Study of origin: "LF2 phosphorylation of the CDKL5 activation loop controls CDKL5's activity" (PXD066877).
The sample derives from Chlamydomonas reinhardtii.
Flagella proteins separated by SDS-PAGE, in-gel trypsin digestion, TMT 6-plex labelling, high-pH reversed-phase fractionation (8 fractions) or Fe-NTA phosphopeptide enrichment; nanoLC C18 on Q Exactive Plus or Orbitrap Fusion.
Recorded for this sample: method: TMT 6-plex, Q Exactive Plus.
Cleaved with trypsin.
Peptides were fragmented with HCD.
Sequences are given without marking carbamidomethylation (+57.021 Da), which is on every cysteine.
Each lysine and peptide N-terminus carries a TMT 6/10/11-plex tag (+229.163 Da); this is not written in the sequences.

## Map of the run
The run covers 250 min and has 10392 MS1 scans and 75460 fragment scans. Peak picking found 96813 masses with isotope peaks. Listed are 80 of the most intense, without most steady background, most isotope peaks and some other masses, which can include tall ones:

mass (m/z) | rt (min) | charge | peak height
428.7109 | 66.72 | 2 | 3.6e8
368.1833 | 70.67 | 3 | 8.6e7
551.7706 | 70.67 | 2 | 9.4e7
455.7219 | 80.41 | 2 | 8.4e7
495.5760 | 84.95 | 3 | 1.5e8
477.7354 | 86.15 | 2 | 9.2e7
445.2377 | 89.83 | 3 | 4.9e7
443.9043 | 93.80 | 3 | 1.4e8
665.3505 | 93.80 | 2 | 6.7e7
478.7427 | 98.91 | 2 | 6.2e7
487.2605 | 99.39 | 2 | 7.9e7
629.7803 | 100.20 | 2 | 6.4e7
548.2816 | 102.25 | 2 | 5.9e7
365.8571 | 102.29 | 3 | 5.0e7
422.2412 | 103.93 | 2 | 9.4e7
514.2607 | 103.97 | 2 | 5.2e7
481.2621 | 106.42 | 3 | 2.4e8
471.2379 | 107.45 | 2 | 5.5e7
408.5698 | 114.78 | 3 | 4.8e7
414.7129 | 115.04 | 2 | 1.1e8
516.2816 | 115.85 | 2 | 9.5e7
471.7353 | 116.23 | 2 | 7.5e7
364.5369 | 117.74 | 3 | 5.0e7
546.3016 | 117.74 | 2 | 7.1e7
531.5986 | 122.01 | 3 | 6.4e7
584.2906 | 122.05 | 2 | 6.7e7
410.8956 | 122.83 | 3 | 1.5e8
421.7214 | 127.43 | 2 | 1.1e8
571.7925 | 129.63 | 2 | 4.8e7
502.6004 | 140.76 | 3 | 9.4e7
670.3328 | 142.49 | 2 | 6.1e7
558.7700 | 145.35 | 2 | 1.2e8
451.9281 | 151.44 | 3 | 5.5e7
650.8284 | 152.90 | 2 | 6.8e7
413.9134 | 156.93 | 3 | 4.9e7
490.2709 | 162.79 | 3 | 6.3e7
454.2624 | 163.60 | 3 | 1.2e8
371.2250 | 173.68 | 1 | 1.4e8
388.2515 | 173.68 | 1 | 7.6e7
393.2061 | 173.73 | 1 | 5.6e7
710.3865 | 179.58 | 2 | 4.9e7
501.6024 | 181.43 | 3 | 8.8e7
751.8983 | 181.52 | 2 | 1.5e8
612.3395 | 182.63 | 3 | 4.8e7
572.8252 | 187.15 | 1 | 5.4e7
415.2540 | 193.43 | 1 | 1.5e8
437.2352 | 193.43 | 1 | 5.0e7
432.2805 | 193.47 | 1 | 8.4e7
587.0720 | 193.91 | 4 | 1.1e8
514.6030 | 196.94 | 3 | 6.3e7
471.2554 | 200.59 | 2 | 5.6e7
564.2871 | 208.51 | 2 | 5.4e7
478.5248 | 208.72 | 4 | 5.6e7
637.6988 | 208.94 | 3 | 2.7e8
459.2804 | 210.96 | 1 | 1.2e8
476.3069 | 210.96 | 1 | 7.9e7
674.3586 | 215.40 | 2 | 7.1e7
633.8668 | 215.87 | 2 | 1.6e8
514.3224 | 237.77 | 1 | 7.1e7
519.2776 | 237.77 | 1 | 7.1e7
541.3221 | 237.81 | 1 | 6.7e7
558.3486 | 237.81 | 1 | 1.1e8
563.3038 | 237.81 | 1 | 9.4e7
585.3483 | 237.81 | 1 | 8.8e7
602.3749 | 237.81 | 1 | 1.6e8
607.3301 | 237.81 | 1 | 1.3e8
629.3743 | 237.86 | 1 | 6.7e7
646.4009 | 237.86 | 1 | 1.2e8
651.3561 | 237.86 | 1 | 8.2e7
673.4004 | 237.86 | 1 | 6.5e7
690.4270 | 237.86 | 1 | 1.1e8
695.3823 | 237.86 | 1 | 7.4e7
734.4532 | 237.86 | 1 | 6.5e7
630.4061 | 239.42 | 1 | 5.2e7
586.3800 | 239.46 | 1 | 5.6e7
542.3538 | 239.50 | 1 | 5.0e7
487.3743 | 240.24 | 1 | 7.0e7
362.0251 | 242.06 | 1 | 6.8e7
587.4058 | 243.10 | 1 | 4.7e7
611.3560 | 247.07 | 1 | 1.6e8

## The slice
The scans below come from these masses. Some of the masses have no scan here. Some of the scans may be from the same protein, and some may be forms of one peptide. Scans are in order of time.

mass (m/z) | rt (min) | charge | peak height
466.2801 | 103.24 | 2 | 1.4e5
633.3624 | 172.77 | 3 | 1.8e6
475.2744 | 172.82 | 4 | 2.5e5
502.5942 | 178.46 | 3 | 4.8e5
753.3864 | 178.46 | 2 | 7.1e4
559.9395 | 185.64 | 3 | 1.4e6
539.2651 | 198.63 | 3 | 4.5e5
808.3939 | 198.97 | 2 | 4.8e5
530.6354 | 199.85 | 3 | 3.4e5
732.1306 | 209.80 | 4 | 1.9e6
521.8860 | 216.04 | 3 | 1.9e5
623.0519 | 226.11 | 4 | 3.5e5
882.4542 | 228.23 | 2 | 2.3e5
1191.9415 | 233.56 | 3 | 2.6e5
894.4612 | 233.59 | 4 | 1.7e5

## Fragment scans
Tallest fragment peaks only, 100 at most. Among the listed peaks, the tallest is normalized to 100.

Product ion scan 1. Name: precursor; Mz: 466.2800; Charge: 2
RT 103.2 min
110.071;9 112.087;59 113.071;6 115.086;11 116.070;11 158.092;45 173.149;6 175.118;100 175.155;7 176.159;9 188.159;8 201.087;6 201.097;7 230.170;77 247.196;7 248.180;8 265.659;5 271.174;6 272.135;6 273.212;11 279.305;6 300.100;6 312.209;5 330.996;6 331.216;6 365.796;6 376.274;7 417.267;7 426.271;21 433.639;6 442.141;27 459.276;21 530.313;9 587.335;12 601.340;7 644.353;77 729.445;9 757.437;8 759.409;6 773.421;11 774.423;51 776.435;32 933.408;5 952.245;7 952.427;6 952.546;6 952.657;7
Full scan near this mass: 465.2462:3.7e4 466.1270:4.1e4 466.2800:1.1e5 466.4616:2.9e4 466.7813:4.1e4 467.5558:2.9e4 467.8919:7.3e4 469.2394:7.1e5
Candidate: TQAGGLR (0.95)
Fragment assignments: [(175.118, "y1+"), (644.353, "b5+"), (230.170, "tag ion"), (112.087, "imm(R-NH3)"), (158.092, "y1-NH3+"), (459.276, "b2+"), (587.335, "b4+"), (530.313, "b3+"), (729.445, "a6+"), (757.437, "b6+"), (601.340, "y6+"), (271.174, "y2-NH3+"), (331.216, "b1+")]

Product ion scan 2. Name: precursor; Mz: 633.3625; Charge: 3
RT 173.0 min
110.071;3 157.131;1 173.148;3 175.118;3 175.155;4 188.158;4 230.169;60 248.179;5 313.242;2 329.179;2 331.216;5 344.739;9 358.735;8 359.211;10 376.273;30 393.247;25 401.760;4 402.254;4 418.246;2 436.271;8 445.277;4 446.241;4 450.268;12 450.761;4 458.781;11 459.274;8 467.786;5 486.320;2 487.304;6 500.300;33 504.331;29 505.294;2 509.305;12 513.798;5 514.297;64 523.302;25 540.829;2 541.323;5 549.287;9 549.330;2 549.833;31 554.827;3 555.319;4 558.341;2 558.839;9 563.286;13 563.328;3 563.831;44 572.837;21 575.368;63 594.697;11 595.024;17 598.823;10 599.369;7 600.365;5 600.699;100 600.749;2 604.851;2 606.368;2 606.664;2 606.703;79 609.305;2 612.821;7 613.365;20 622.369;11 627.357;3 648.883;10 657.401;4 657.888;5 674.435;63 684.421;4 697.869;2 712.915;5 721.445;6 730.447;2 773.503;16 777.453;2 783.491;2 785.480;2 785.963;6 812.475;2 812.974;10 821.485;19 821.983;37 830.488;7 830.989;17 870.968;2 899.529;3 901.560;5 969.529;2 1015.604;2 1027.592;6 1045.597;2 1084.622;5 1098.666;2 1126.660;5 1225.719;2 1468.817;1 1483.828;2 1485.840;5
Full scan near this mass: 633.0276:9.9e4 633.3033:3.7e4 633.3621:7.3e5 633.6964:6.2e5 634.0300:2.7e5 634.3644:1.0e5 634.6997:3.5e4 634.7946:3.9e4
Candidate: EKS[Phospho]NQVVAQK (0.99)
Fragment assignments: [(600.699, "prec-H3PO4+++"), (514.297, "b5-H3PO4++"), (575.368, "y3+"), (674.435, "y4+"), (230.169, "tag ion"), (563.831, "b6-H3PO4++"), (376.273, "y1+"), (504.331, "y2+"), (393.247, "b3-H3PO4++"), (613.365, "b7-H3PO4++"), (773.503, "y5+"), (563.286, "b5++"), (450.268, "b4-H3PO4++"), (648.883, "b8-H3PO4++"), (359.211, "b1+"), (358.735, "b2++"), (612.821, "b6++"), (487.304, "y2-NH3+"), (721.445, "y9-H3PO4++"), (1027.592, "b5-H3PO4+"), (1126.660, "b6-H3PO4+"), (712.915, "b9-H3PO4++"), (331.216, "a1+"), (1084.622, "y8-H3PO4+"), (901.560, "y6+"), (627.357, "prec-H2O+++"), (899.529, "b4-H3PO4+"), (1015.604, "y7+"), (486.320, "y2-H2O+"), (1225.719, "b7-H3PO4+"), (697.869, "b8++"), (785.480, "b3-H3PO4+"), (558.341, "y3-NH3+")]

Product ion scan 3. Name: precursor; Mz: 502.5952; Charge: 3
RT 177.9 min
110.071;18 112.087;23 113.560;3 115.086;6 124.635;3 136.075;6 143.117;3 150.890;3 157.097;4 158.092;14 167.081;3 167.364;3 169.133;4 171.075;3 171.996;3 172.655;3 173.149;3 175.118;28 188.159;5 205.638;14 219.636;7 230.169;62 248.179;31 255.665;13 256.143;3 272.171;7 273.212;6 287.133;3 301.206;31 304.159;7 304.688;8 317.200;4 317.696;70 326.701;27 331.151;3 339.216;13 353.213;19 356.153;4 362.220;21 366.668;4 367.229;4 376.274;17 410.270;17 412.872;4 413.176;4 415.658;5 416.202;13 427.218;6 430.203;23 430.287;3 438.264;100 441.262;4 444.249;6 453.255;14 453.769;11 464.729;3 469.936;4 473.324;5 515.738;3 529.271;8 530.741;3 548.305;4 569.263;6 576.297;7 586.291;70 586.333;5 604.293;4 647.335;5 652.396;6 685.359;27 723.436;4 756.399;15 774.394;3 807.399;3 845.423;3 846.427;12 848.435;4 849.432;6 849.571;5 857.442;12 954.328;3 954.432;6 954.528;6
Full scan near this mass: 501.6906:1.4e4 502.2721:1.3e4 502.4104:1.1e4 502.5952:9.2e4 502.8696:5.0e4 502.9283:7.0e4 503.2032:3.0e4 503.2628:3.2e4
Candidate: AHITAVGVGS[Phospho]ER (0.99)
Fragment assignments: [(438.264, "b2+"), (586.291, "y6-H3PO4+"), (317.696, "b4-H2O++"), (230.169, "tag ion"), (301.206, "b1+"), (175.118, "y1+"), (685.359, "y7-H3PO4+"), (326.701, "b4++"), (112.087, "imm(R-NH3)"), (430.203, "y4-H3PO4+"), (362.220, "b5++"), (353.213, "b5-H2O++"), (110.071, "imm(H)"), (410.270, "a2+"), (756.399, "y8-H3PO4+"), (158.092, "y1-NH3+"), (857.442, "y9-H3PO4+"), (529.271, "y5-H3PO4+"), (219.636, "b2++"), (304.159, "y2+"), (652.396, "b4+"), (273.212, "a1+"), (723.436, "b5+"), (469.936, "prec-H3PO4+++"), (157.097, "int(VG)"), (287.133, "y2-NH3+")]

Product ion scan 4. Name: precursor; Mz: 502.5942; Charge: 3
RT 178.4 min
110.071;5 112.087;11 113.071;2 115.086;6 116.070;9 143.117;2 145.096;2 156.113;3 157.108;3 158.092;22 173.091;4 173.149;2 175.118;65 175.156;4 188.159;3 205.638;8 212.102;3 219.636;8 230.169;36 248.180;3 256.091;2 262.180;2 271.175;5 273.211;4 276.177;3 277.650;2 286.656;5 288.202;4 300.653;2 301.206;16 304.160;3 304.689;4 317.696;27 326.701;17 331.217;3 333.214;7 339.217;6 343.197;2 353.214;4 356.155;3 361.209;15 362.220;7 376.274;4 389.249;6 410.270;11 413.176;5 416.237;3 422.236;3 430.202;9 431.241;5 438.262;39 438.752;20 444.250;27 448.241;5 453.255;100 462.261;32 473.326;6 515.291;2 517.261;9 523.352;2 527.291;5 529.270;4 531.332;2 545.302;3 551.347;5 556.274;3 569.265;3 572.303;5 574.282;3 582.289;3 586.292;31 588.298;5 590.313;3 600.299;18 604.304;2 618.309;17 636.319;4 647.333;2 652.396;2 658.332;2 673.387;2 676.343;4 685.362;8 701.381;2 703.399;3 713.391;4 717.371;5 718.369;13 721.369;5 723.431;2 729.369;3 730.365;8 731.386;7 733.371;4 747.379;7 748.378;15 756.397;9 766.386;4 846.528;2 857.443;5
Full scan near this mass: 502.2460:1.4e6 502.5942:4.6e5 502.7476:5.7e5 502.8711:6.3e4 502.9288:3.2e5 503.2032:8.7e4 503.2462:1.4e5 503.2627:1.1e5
Same precursor as scan 3. Shared peaks include that scan's b2+, b2++, b4+, b4++, b5+, b5++, y1+ and y2+.
Candidate: AHITAVGVGS[Phospho]ER (0.99)
Fragment assignments: [(175.118, "y1+"), (438.262, "b2+"), (230.169, "tag ion"), (586.292, "y6-H3PO4+"), (317.696, "b4-H2O++"), (158.092, "y1-NH3+"), (326.701, "b4++"), (301.206, "b1+"), (112.087, "imm(R-NH3)"), (410.270, "a2+"), (430.202, "y4-H3PO4+"), (756.397, "y8-H3PO4+"), (685.362, "y7-H3PO4+"), (219.636, "b2++"), (362.220, "b5++"), (857.443, "y9-H3PO4+"), (110.071, "imm(H)"), (551.347, "b3+"), (273.211, "a1+"), (353.214, "b5-H2O++"), (529.270, "y5-H3PO4+"), (276.177, "b3++"), (157.108, "y1-H2O+"), (304.160, "y2+"), (723.431, "b5+"), (652.396, "b4+"), (523.352, "a3+")]

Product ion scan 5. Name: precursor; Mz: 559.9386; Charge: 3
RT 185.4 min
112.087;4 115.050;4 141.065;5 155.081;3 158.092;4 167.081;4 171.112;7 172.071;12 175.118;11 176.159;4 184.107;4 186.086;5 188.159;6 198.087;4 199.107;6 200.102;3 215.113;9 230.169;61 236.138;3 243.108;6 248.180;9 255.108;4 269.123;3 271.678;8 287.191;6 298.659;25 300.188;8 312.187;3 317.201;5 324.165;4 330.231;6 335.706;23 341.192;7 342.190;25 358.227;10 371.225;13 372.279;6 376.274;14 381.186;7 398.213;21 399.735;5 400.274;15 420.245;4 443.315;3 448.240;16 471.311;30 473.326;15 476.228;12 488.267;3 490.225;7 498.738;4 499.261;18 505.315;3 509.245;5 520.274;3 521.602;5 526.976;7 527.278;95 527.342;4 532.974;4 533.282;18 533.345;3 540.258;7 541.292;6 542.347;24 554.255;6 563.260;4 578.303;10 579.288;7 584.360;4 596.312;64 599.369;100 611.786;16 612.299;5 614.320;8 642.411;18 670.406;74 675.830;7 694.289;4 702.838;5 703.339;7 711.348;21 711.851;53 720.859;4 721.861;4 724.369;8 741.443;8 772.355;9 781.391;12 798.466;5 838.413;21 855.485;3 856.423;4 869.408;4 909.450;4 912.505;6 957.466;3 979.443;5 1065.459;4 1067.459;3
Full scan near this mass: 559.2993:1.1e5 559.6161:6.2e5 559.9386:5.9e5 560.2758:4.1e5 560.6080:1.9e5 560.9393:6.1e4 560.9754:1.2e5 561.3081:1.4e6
Candidate: AAVAGAPS[Phospho]S[Phospho]GSGK (0.15); AAVAGAPSS[Phospho]GS[Phospho]GK (0.15); AAVAGAPS[Phospho]SGS[Phospho]GK (0.05)
The site of the modification is ambiguous.
Fragment assignments for the leading candidate: [(599.369, "b5+"), (527.278, "prec-H3PO4+++"), (670.406, "b6+"), (230.169, "tag ion"), (471.311, "b3+"), (542.347, "b4+"), (642.411, "a6+"), (376.274, "y1+"), (200.102, "int(AGA)"), (443.315, "a3+")]

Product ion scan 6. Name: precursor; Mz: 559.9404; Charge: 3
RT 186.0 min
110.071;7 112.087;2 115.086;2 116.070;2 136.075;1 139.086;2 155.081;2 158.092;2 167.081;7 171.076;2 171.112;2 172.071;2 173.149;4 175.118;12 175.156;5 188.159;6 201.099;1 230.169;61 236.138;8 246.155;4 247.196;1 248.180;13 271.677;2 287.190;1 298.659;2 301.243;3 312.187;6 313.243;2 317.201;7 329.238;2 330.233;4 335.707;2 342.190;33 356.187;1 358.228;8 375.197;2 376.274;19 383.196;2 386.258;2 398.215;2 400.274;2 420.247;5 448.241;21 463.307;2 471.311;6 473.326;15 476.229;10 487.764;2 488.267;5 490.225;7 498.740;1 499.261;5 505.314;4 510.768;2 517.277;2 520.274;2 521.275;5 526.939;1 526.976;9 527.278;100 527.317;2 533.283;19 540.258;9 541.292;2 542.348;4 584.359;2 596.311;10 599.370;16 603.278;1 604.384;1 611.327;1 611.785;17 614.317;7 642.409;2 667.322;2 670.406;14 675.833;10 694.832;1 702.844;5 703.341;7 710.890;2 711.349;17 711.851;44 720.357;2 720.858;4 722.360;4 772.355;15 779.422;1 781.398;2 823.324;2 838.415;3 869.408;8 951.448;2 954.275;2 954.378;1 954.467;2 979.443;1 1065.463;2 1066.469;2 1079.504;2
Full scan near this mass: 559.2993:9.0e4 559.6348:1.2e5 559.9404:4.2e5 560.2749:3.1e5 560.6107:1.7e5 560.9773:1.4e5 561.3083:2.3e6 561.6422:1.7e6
Candidate: no peptide assigned

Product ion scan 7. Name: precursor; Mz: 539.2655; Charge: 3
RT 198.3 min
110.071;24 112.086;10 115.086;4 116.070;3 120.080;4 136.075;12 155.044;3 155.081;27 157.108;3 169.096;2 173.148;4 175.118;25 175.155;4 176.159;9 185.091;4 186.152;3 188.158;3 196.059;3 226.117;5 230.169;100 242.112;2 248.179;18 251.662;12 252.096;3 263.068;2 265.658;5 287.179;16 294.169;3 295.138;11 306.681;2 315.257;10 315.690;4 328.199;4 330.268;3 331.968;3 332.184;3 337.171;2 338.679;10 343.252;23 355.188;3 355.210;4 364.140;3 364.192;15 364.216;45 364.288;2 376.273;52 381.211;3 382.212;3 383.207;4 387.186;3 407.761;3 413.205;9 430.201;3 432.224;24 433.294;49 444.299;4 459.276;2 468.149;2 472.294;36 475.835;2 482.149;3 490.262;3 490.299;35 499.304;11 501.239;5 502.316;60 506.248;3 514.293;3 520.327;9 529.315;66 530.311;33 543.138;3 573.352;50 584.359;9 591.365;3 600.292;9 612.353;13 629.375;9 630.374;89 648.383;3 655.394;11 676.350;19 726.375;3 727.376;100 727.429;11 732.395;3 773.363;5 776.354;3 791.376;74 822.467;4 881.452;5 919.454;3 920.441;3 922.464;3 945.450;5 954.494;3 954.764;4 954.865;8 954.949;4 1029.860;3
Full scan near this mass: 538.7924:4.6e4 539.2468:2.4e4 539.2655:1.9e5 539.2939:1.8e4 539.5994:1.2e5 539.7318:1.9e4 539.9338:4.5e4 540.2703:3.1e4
Candidate: LEGM[Oxidation]DPGAS[Phospho]GK (0.99)
Fragment assignments: [(230.169, "tag ion"), (727.376, "b5-CH4SO+"), (630.374, "y5-H3PO4+"), (791.376, "b5+"), (529.315, "b3+"), (502.316, "y3-H3PO4+"), (376.273, "y1+"), (573.352, "y4-H3PO4+"), (433.294, "y2+"), (364.216, "y6-H3PO4++"), (472.294, "b2+"), (155.081, "int(PG)"), (343.252, "b1+"), (676.350, "b4+"), (287.179, "y4-H3PO4++"), (612.353, "b4-CH4SO+"), (251.662, "y3-H3PO4++"), (727.429, "y6-H3PO4+"), (315.257, "a1+"), (413.205, "y6++"), (600.292, "y3+"), (881.452, "b7-CH4SO+"), (773.363, "b5-H2O+"), (945.450, "b7+"), (226.117, "int(PGA)"), (444.299, "a2+"), (315.690, "y5-H3PO4++"), (263.068, "int(M[Oxidation]D)")]

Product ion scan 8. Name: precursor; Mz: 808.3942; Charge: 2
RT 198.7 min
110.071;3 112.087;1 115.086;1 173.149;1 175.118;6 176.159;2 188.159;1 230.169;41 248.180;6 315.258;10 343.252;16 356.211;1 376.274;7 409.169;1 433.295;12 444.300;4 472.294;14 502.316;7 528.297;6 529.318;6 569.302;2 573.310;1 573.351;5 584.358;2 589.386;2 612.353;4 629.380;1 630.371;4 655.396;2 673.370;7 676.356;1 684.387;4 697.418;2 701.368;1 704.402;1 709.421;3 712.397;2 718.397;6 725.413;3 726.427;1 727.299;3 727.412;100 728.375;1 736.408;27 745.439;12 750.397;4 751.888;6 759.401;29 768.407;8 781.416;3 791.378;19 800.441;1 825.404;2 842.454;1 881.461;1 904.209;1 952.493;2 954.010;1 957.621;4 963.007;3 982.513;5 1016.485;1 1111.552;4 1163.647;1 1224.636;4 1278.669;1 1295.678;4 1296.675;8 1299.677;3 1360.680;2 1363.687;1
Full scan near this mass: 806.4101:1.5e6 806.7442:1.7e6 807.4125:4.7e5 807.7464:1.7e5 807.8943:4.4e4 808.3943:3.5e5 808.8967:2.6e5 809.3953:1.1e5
Same neutral mass as scan 7, in a different charge state and at about the same time. Recurring here: scan 7's b1+, b2+, b3+, b4+, b5+, y1+ and y2+.
Candidate: LEGM[Oxidation]DPGAS[Phospho]GK (0.99)
Fragment assignments: [(230.169, "tag ion"), (759.401, "prec-H3PO4++"), (791.378, "b5+"), (343.252, "b1+"), (472.294, "b2+"), (433.295, "y2+"), (315.258, "a1+"), (502.316, "y3-H3PO4+"), (376.274, "y1+"), (529.318, "b3+"), (573.351, "y4-H3PO4+"), (444.300, "a2+"), (630.371, "y5-H3PO4+"), (612.353, "b4-CH4SO+"), (952.493, "b8-CH4SO+"), (825.404, "y6+"), (842.454, "y7-H3PO4+"), (1016.485, "b8+"), (676.356, "b4+")]

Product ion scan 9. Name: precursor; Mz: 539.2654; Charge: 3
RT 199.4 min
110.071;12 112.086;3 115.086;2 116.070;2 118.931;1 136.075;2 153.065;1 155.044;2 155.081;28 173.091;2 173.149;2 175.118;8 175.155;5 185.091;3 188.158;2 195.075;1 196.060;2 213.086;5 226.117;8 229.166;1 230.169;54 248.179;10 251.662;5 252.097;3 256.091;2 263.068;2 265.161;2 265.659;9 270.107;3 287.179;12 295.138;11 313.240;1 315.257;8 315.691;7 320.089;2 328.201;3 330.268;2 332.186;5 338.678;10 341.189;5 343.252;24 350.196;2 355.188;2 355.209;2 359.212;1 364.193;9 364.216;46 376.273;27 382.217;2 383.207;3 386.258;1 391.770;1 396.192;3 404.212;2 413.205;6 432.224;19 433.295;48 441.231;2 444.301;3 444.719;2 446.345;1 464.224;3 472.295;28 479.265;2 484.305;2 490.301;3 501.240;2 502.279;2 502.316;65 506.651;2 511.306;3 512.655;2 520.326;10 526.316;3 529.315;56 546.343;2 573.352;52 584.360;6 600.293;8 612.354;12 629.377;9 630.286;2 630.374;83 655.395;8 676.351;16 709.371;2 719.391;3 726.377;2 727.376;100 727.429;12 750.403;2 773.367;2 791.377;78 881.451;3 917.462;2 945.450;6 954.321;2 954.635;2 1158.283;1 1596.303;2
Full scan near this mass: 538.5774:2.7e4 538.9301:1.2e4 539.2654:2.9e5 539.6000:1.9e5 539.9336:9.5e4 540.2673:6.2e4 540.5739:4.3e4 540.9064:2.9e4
Same precursor as scan 7. The peaks in common include that scan's b3+, b4+, b5+, b7+, y1+, y2+, y3+ and y6++.
Candidate: LEGM[Oxidation]DPGAS[Phospho]GK (0.99)
Fragment assignments: [(727.376, "b5-CH4SO+"), (630.374, "y5-H3PO4+"), (791.377, "b5+"), (502.316, "y3-H3PO4+"), (529.315, "b3+"), (230.169, "tag ion"), (573.352, "y4-H3PO4+"), (433.295, "y2+"), (364.216, "y6-H3PO4++"), (155.081, "int(PG)"), (472.295, "b2+"), (376.273, "y1+"), (343.252, "b1+"), (676.351, "b4+"), (727.429, "y6-H3PO4+"), (287.179, "y4-H3PO4++"), (612.354, "b4-CH4SO+"), (315.257, "a1+"), (600.293, "y3+"), (226.117, "int(PGA)"), (315.691, "y5-H3PO4++"), (413.205, "y6++"), (945.450, "b7+"), (251.662, "y3-H3PO4++"), (213.086, "int(DP)"), (511.306, "b3-H2O+"), (444.301, "a2+"), (881.451, "b7-CH4SO+"), (270.107, "int(DPG)"), (185.091, "int(DP-CO)"), (773.367, "b5-H2O+"), (320.089, "int(GM[Oxidation]D)"), (917.462, "a7+"), (263.068, "int(M[Oxidation]D)")]

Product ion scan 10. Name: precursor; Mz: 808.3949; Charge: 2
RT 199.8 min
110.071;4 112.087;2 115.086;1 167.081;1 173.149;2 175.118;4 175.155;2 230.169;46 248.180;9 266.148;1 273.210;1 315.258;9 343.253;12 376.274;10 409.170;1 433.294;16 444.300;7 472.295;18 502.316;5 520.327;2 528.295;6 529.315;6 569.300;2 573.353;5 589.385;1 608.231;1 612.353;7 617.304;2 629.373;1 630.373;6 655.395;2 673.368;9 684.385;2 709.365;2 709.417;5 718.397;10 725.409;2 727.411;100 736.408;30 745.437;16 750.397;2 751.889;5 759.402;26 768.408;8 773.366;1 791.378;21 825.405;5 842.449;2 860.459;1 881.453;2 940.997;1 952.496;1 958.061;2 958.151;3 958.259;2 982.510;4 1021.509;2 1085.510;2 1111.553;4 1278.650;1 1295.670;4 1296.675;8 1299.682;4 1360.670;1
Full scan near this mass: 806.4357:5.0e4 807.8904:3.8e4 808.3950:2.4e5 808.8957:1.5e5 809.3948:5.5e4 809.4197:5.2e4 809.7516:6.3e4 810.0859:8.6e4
Same neutral mass as scan 7, at another charge. The peaks in common include that scan's b1+, b2+, b3+, b5+, y1+ and y2+.
Candidate: LEGM[Oxidation]DPGAS[Phospho]GK (0.99)
Fragment assignments: [(230.169, "tag ion"), (759.402, "prec-H3PO4++"), (791.378, "b5+"), (472.295, "b2+"), (433.294, "y2+"), (343.253, "b1+"), (376.274, "y1+"), (315.258, "a1+"), (444.300, "a2+"), (612.353, "b4-CH4SO+"), (630.373, "y5-H3PO4+"), (529.315, "b3+"), (573.353, "y4-H3PO4+"), (502.316, "y3-H3PO4+"), (825.405, "y6+"), (842.449, "y7-H3PO4+"), (1085.510, "b9-H3PO4+"), (881.453, "b7-CH4SO+"), (773.366, "b5-H2O+")]

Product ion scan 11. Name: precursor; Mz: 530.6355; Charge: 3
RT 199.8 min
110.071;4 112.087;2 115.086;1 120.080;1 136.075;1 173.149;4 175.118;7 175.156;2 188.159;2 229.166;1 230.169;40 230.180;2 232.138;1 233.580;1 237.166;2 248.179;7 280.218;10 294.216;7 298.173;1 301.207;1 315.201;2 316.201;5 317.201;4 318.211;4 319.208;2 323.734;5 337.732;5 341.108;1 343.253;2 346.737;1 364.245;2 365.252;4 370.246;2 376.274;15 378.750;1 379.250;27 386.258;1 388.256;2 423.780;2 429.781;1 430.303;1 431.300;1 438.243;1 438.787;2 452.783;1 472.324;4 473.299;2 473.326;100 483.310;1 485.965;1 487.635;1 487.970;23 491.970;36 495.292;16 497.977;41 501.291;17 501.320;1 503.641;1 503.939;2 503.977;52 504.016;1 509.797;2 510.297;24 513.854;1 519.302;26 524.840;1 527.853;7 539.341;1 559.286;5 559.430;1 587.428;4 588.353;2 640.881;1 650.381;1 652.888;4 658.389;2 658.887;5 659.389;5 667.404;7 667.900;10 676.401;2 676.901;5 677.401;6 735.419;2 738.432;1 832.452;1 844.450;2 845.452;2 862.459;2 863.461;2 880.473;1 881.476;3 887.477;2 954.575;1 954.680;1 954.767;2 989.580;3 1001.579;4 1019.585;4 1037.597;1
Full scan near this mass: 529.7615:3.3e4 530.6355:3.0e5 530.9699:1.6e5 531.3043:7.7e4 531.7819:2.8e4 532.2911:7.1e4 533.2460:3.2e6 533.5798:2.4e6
Candidate: KST[Phospho]FDPK (0.90); KS[Phospho]TFDPK (0.05)
The site of the modification is ambiguous.
Fragment assignments for the leading candidate: [(473.326, "y2+"), (497.977, "prec-H3PO4+++"), (230.169, "tag ion"), (379.250, "b3-H3PO4++"), (510.297, "b5-H3PO4++"), (376.274, "y1+"), (294.216, "b1++"), (337.732, "b2++"), (559.286, "b5++"), (1019.585, "b5-H3PO4+"), (587.428, "b1+"), (735.419, "y4+"), (588.353, "y3+"), (237.166, "y2++"), (452.783, "b4-H3PO4++"), (120.080, "imm(F)"), (559.430, "a1+")]

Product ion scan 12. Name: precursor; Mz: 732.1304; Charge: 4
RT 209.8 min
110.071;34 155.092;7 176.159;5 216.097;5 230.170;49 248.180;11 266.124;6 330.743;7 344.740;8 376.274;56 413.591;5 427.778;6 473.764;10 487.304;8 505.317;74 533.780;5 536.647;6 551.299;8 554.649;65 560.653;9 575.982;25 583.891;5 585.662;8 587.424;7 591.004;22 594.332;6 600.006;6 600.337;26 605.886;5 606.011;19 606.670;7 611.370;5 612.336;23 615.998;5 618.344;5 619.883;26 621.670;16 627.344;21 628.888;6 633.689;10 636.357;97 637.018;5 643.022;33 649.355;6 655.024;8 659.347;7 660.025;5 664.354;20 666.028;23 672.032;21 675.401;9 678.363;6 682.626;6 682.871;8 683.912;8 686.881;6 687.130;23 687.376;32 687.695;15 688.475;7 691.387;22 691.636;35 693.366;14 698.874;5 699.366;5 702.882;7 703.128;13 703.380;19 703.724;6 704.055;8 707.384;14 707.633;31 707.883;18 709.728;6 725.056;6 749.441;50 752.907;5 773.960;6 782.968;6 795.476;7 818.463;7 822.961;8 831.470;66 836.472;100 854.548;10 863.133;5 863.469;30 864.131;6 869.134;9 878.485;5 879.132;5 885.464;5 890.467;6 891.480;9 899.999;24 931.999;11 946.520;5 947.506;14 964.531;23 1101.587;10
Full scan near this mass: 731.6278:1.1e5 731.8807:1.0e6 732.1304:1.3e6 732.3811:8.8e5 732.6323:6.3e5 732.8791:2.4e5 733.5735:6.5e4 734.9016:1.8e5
Candidate: none found

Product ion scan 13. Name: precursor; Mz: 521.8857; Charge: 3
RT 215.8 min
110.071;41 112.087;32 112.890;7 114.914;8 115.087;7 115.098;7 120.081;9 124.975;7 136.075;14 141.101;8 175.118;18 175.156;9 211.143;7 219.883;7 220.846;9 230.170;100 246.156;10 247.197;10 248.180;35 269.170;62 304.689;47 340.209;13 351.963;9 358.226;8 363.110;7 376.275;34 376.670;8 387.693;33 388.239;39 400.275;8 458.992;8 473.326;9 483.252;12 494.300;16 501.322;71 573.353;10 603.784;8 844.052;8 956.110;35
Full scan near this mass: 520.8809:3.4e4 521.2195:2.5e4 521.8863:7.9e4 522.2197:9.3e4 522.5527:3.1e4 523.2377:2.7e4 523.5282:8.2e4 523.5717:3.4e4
Candidate: no peptide assigned

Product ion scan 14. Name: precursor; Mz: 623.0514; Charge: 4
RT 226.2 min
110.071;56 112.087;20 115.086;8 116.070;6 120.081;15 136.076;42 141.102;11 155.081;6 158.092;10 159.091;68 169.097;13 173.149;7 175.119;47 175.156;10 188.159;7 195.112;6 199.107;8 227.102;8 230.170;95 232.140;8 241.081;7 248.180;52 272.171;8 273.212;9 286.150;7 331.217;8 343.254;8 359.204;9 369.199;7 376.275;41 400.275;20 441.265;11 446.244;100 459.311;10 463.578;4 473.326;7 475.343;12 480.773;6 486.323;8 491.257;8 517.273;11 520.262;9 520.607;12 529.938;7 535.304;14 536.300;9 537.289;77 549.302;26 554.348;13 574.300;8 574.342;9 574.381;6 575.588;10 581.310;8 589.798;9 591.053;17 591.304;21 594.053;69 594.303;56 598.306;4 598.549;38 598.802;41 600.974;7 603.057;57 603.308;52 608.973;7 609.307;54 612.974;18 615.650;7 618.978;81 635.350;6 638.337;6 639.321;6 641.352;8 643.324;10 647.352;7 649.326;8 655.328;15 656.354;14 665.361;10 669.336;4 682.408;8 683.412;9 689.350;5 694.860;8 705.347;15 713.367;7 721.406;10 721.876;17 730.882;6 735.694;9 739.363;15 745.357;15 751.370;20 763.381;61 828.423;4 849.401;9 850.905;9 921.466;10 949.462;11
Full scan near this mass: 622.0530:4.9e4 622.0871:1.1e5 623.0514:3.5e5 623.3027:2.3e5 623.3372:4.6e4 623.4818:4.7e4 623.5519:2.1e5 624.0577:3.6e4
Candidate: unidentified

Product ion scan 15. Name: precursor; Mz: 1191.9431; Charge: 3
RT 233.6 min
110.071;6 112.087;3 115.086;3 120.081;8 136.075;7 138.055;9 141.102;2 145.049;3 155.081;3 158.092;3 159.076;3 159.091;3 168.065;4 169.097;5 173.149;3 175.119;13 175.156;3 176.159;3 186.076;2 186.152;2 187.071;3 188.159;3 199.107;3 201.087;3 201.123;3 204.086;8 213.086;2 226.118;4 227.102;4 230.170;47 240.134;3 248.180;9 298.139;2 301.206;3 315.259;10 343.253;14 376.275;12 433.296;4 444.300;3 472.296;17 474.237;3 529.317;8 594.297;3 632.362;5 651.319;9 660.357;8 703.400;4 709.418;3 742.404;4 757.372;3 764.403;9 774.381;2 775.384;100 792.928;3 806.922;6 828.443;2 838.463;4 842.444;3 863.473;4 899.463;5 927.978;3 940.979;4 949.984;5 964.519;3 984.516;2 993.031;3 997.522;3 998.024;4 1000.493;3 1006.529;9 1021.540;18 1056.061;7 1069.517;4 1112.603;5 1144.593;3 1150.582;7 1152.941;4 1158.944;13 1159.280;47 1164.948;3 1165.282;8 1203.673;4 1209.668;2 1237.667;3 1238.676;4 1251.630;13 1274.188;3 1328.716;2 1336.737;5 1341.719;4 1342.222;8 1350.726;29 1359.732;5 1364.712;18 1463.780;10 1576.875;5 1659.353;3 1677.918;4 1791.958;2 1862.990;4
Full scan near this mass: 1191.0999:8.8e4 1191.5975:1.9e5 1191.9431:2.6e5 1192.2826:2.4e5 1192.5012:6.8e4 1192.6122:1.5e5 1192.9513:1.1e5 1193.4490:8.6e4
Candidate: LEGMDPGAS[Phospho]GKEANTLVLTEGTVLGGGAFSR with an M+1 precursor (0.99)
Fragment assignments: [(775.384, "b5+"), (1159.280, "prec-H3PO4+++ 13C"), (230.170, "tag ion"), (1350.726, "y26-H3PO4++"), (1364.712, "y14+"), (1021.540, "y11+"), (472.296, "b2+"), (343.253, "b1+"), (1251.630, "y13+"), (175.119, "y1+"), (1158.944, "prec-H3PO4+++"), (315.259, "a1+"), (1463.780, "y15+"), (1006.529, "b16-H3PO4++"), (651.319, "y7+"), (764.403, "y8+"), (660.357, "b4+"), (529.317, "b3+"), (120.081, "imm(F)"), (1150.582, "y12+"), (1056.061, "b17-H3PO4++"), (806.922, "b12-H3PO4++"), (1112.603, "b18-H3PO4++"), (632.362, "a4+"), (1576.875, "y16+"), (899.463, "b14-H3PO4++"), (949.984, "b15-H3PO4++"), (1069.517, "b9-H3PO4+"), (742.404, "b11-H3PO4++"), (863.473, "y9+"), (226.118, "int(PGA)"), (1862.990, "y19+"), (1677.918, "y17+"), (594.297, "y6+"), (757.372, "b5-H2O+"), (201.087, "int(EA)"), (444.300, "a2+"), (159.076, "int(GT)"), (155.081, "int(PG)"), (112.087, "imm(R-NH3)"), (842.444, "b13-H3PO4++"), (158.092, "y1-NH3+"), (1000.493, "b8+"), (187.071, "int(EG)"), (964.519, "y10+"), (201.123, "int(TV)"), (1791.958, "y18+"), (213.086, "int(DP)")]

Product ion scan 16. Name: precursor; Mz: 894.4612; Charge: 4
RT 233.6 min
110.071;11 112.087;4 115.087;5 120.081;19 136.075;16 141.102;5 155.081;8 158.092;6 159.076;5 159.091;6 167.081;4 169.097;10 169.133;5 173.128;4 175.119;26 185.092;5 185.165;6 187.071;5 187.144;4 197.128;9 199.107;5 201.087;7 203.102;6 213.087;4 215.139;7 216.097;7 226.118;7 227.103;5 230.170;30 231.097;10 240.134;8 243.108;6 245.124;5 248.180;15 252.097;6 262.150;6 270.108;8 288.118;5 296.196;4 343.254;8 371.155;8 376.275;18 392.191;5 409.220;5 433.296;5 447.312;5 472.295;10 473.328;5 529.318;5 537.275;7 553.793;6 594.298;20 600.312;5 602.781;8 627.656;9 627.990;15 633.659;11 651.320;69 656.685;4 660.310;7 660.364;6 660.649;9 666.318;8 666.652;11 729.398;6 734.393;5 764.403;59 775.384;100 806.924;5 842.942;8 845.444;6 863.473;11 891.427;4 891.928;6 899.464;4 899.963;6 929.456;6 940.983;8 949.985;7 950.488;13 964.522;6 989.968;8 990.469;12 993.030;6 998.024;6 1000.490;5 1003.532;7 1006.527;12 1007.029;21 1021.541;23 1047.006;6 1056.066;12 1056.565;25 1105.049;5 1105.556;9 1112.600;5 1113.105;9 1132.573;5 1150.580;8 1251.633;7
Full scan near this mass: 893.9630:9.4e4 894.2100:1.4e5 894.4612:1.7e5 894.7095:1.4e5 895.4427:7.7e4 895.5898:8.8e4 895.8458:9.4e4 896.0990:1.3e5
Candidate: LEGMDPGAS[Phospho]GKEANTLVLTEGTVLGGGAFSR with an M+2 precursor (0.99)
Fragment assignments: [(775.384, "b5+"), (651.320, "y7+"), (764.403, "y8+"), (230.170, "tag ion"), (175.119, "y1+"), (1056.565, "b17-H3PO4++ 13C"), (1021.541, "y11+"), (1007.029, "b16-H3PO4++ 13C"), (594.298, "y6+"), (120.081, "imm(F)"), (950.488, "b15-H3PO4++ 13C"), (1056.066, "b17-H3PO4++"), (990.469, "b15-NH3++"), (1006.527, "b16-H3PO4++"), (863.473, "y9+"), (231.097, "int(TE)"), (472.295, "b2+"), (1105.556, "b17++ 13C"), (197.128, "int(TL-H2O)"), (1113.105, "b18-H3PO4++ 13C"), (155.081, "int(PG)"), (989.968, "b15-H2O++"), (1150.580, "y12+"), (270.108, "int(DPG)"), (343.254, "b1+"), (216.097, "int(NT)"), (1251.633, "y13+"), (537.275, "y5+"), (201.087, "int(EA)"), (1003.532, "y11-H2O+"), (226.118, "int(PGA)"), (949.985, "b15-H3PO4++"), (215.139, "int(TL)"), (660.364, "b4+"), (899.963, "b14-H3PO4++ 13C"), (262.150, "y2+"), (891.928, "b13++ 13C"), (203.102, "int(TE-CO)"), (964.522, "y10+"), (1047.006, "b16-NH3++"), (243.108, "int(GGGA)"), (158.092, "y1-NH3+"), (929.456, "b7+"), (187.071, "int(EG)"), (1112.600, "b18-H3PO4++"), (392.191, "y3-NH3+"), (409.220, "y3+"), (288.118, "int(TEG)"), (159.076, "int(GT)"), (1000.490, "b8+"), (185.092, "int(DP-CO)"), (806.924, "b12-H3PO4++"), (1105.049, "b17++"), (529.318, "b3+"), (245.124, "y2-NH3+"), (1132.573, "y12-H2O+"), (187.144, "int(TL-CO)"), (891.427, "b13++"), (899.464, "b14-H3PO4++"), (213.087, "int(DP)"), (112.087, "imm(R-NH3)")]

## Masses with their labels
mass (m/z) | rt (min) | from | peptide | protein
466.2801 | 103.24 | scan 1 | TQAGGLR | RSP4
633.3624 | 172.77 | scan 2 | EKS[Phospho]NQVVAQK | cGMP-dependent protein kinase (A0A2K3CTP9)
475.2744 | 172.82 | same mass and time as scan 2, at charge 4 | EKS[Phospho]NQVVAQK | cGMP-dependent protein kinase (A0A2K3CTP9)
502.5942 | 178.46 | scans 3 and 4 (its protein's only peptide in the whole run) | AHITAVGVGS[Phospho]ER | Uncharacterized protein (A0A2K3DCU6) (rests on one peptide)
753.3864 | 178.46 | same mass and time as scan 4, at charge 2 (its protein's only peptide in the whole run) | AHITAVGVGS[Phospho]ER | Uncharacterized protein (A0A2K3DCU6) (rests on one peptide)
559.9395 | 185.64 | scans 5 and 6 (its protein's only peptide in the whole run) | AAVAGAPS[Phospho]S[Phospho]GSGK (only a guess) | Guanylate cyclase domain-containing protein (A0A2K3E397), if the peptide is right (rests on one peptide)
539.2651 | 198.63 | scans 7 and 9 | LEGM[Oxidation]DPGAS[Phospho]GK | cGMP-dependent protein kinase (A0A2K3CTP9)
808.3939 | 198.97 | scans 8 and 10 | LEGM[Oxidation]DPGAS[Phospho]GK | cGMP-dependent protein kinase (A0A2K3CTP9)
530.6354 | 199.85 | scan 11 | KST[Phospho]FDPK (site uncertain) | RSP4
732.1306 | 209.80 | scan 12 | not assigned | -
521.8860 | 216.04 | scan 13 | not assigned | -
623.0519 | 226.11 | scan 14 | not assigned | -
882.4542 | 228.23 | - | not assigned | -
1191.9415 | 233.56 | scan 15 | LEGMDPGAS[Phospho]GKEANTLVLTEGTVLGGGAFSR with an M+1 precursor | cGMP-dependent protein kinase (A0A2K3CTP9)
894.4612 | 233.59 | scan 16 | LEGMDPGAS[Phospho]GKEANTLVLTEGTVLGGGAFSR with an M+2 precursor | cGMP-dependent protein kinase (A0A2K3CTP9)

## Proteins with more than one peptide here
- Scans 1 and 11: 2 peptides of Flagellar radial spoke protein 4 (RSP4, Q01656). These scans cover residues 56-62 and 390-396 of its 465 residues.
- Scans 2, 7, 8, 9, 10, 15 and 16: 3 peptides of cGMP-dependent protein kinase (CHLRE_16g663200v5, A0A2K3CTP9). These scans cover residues 283-292 and 346-376 of its 707 residues.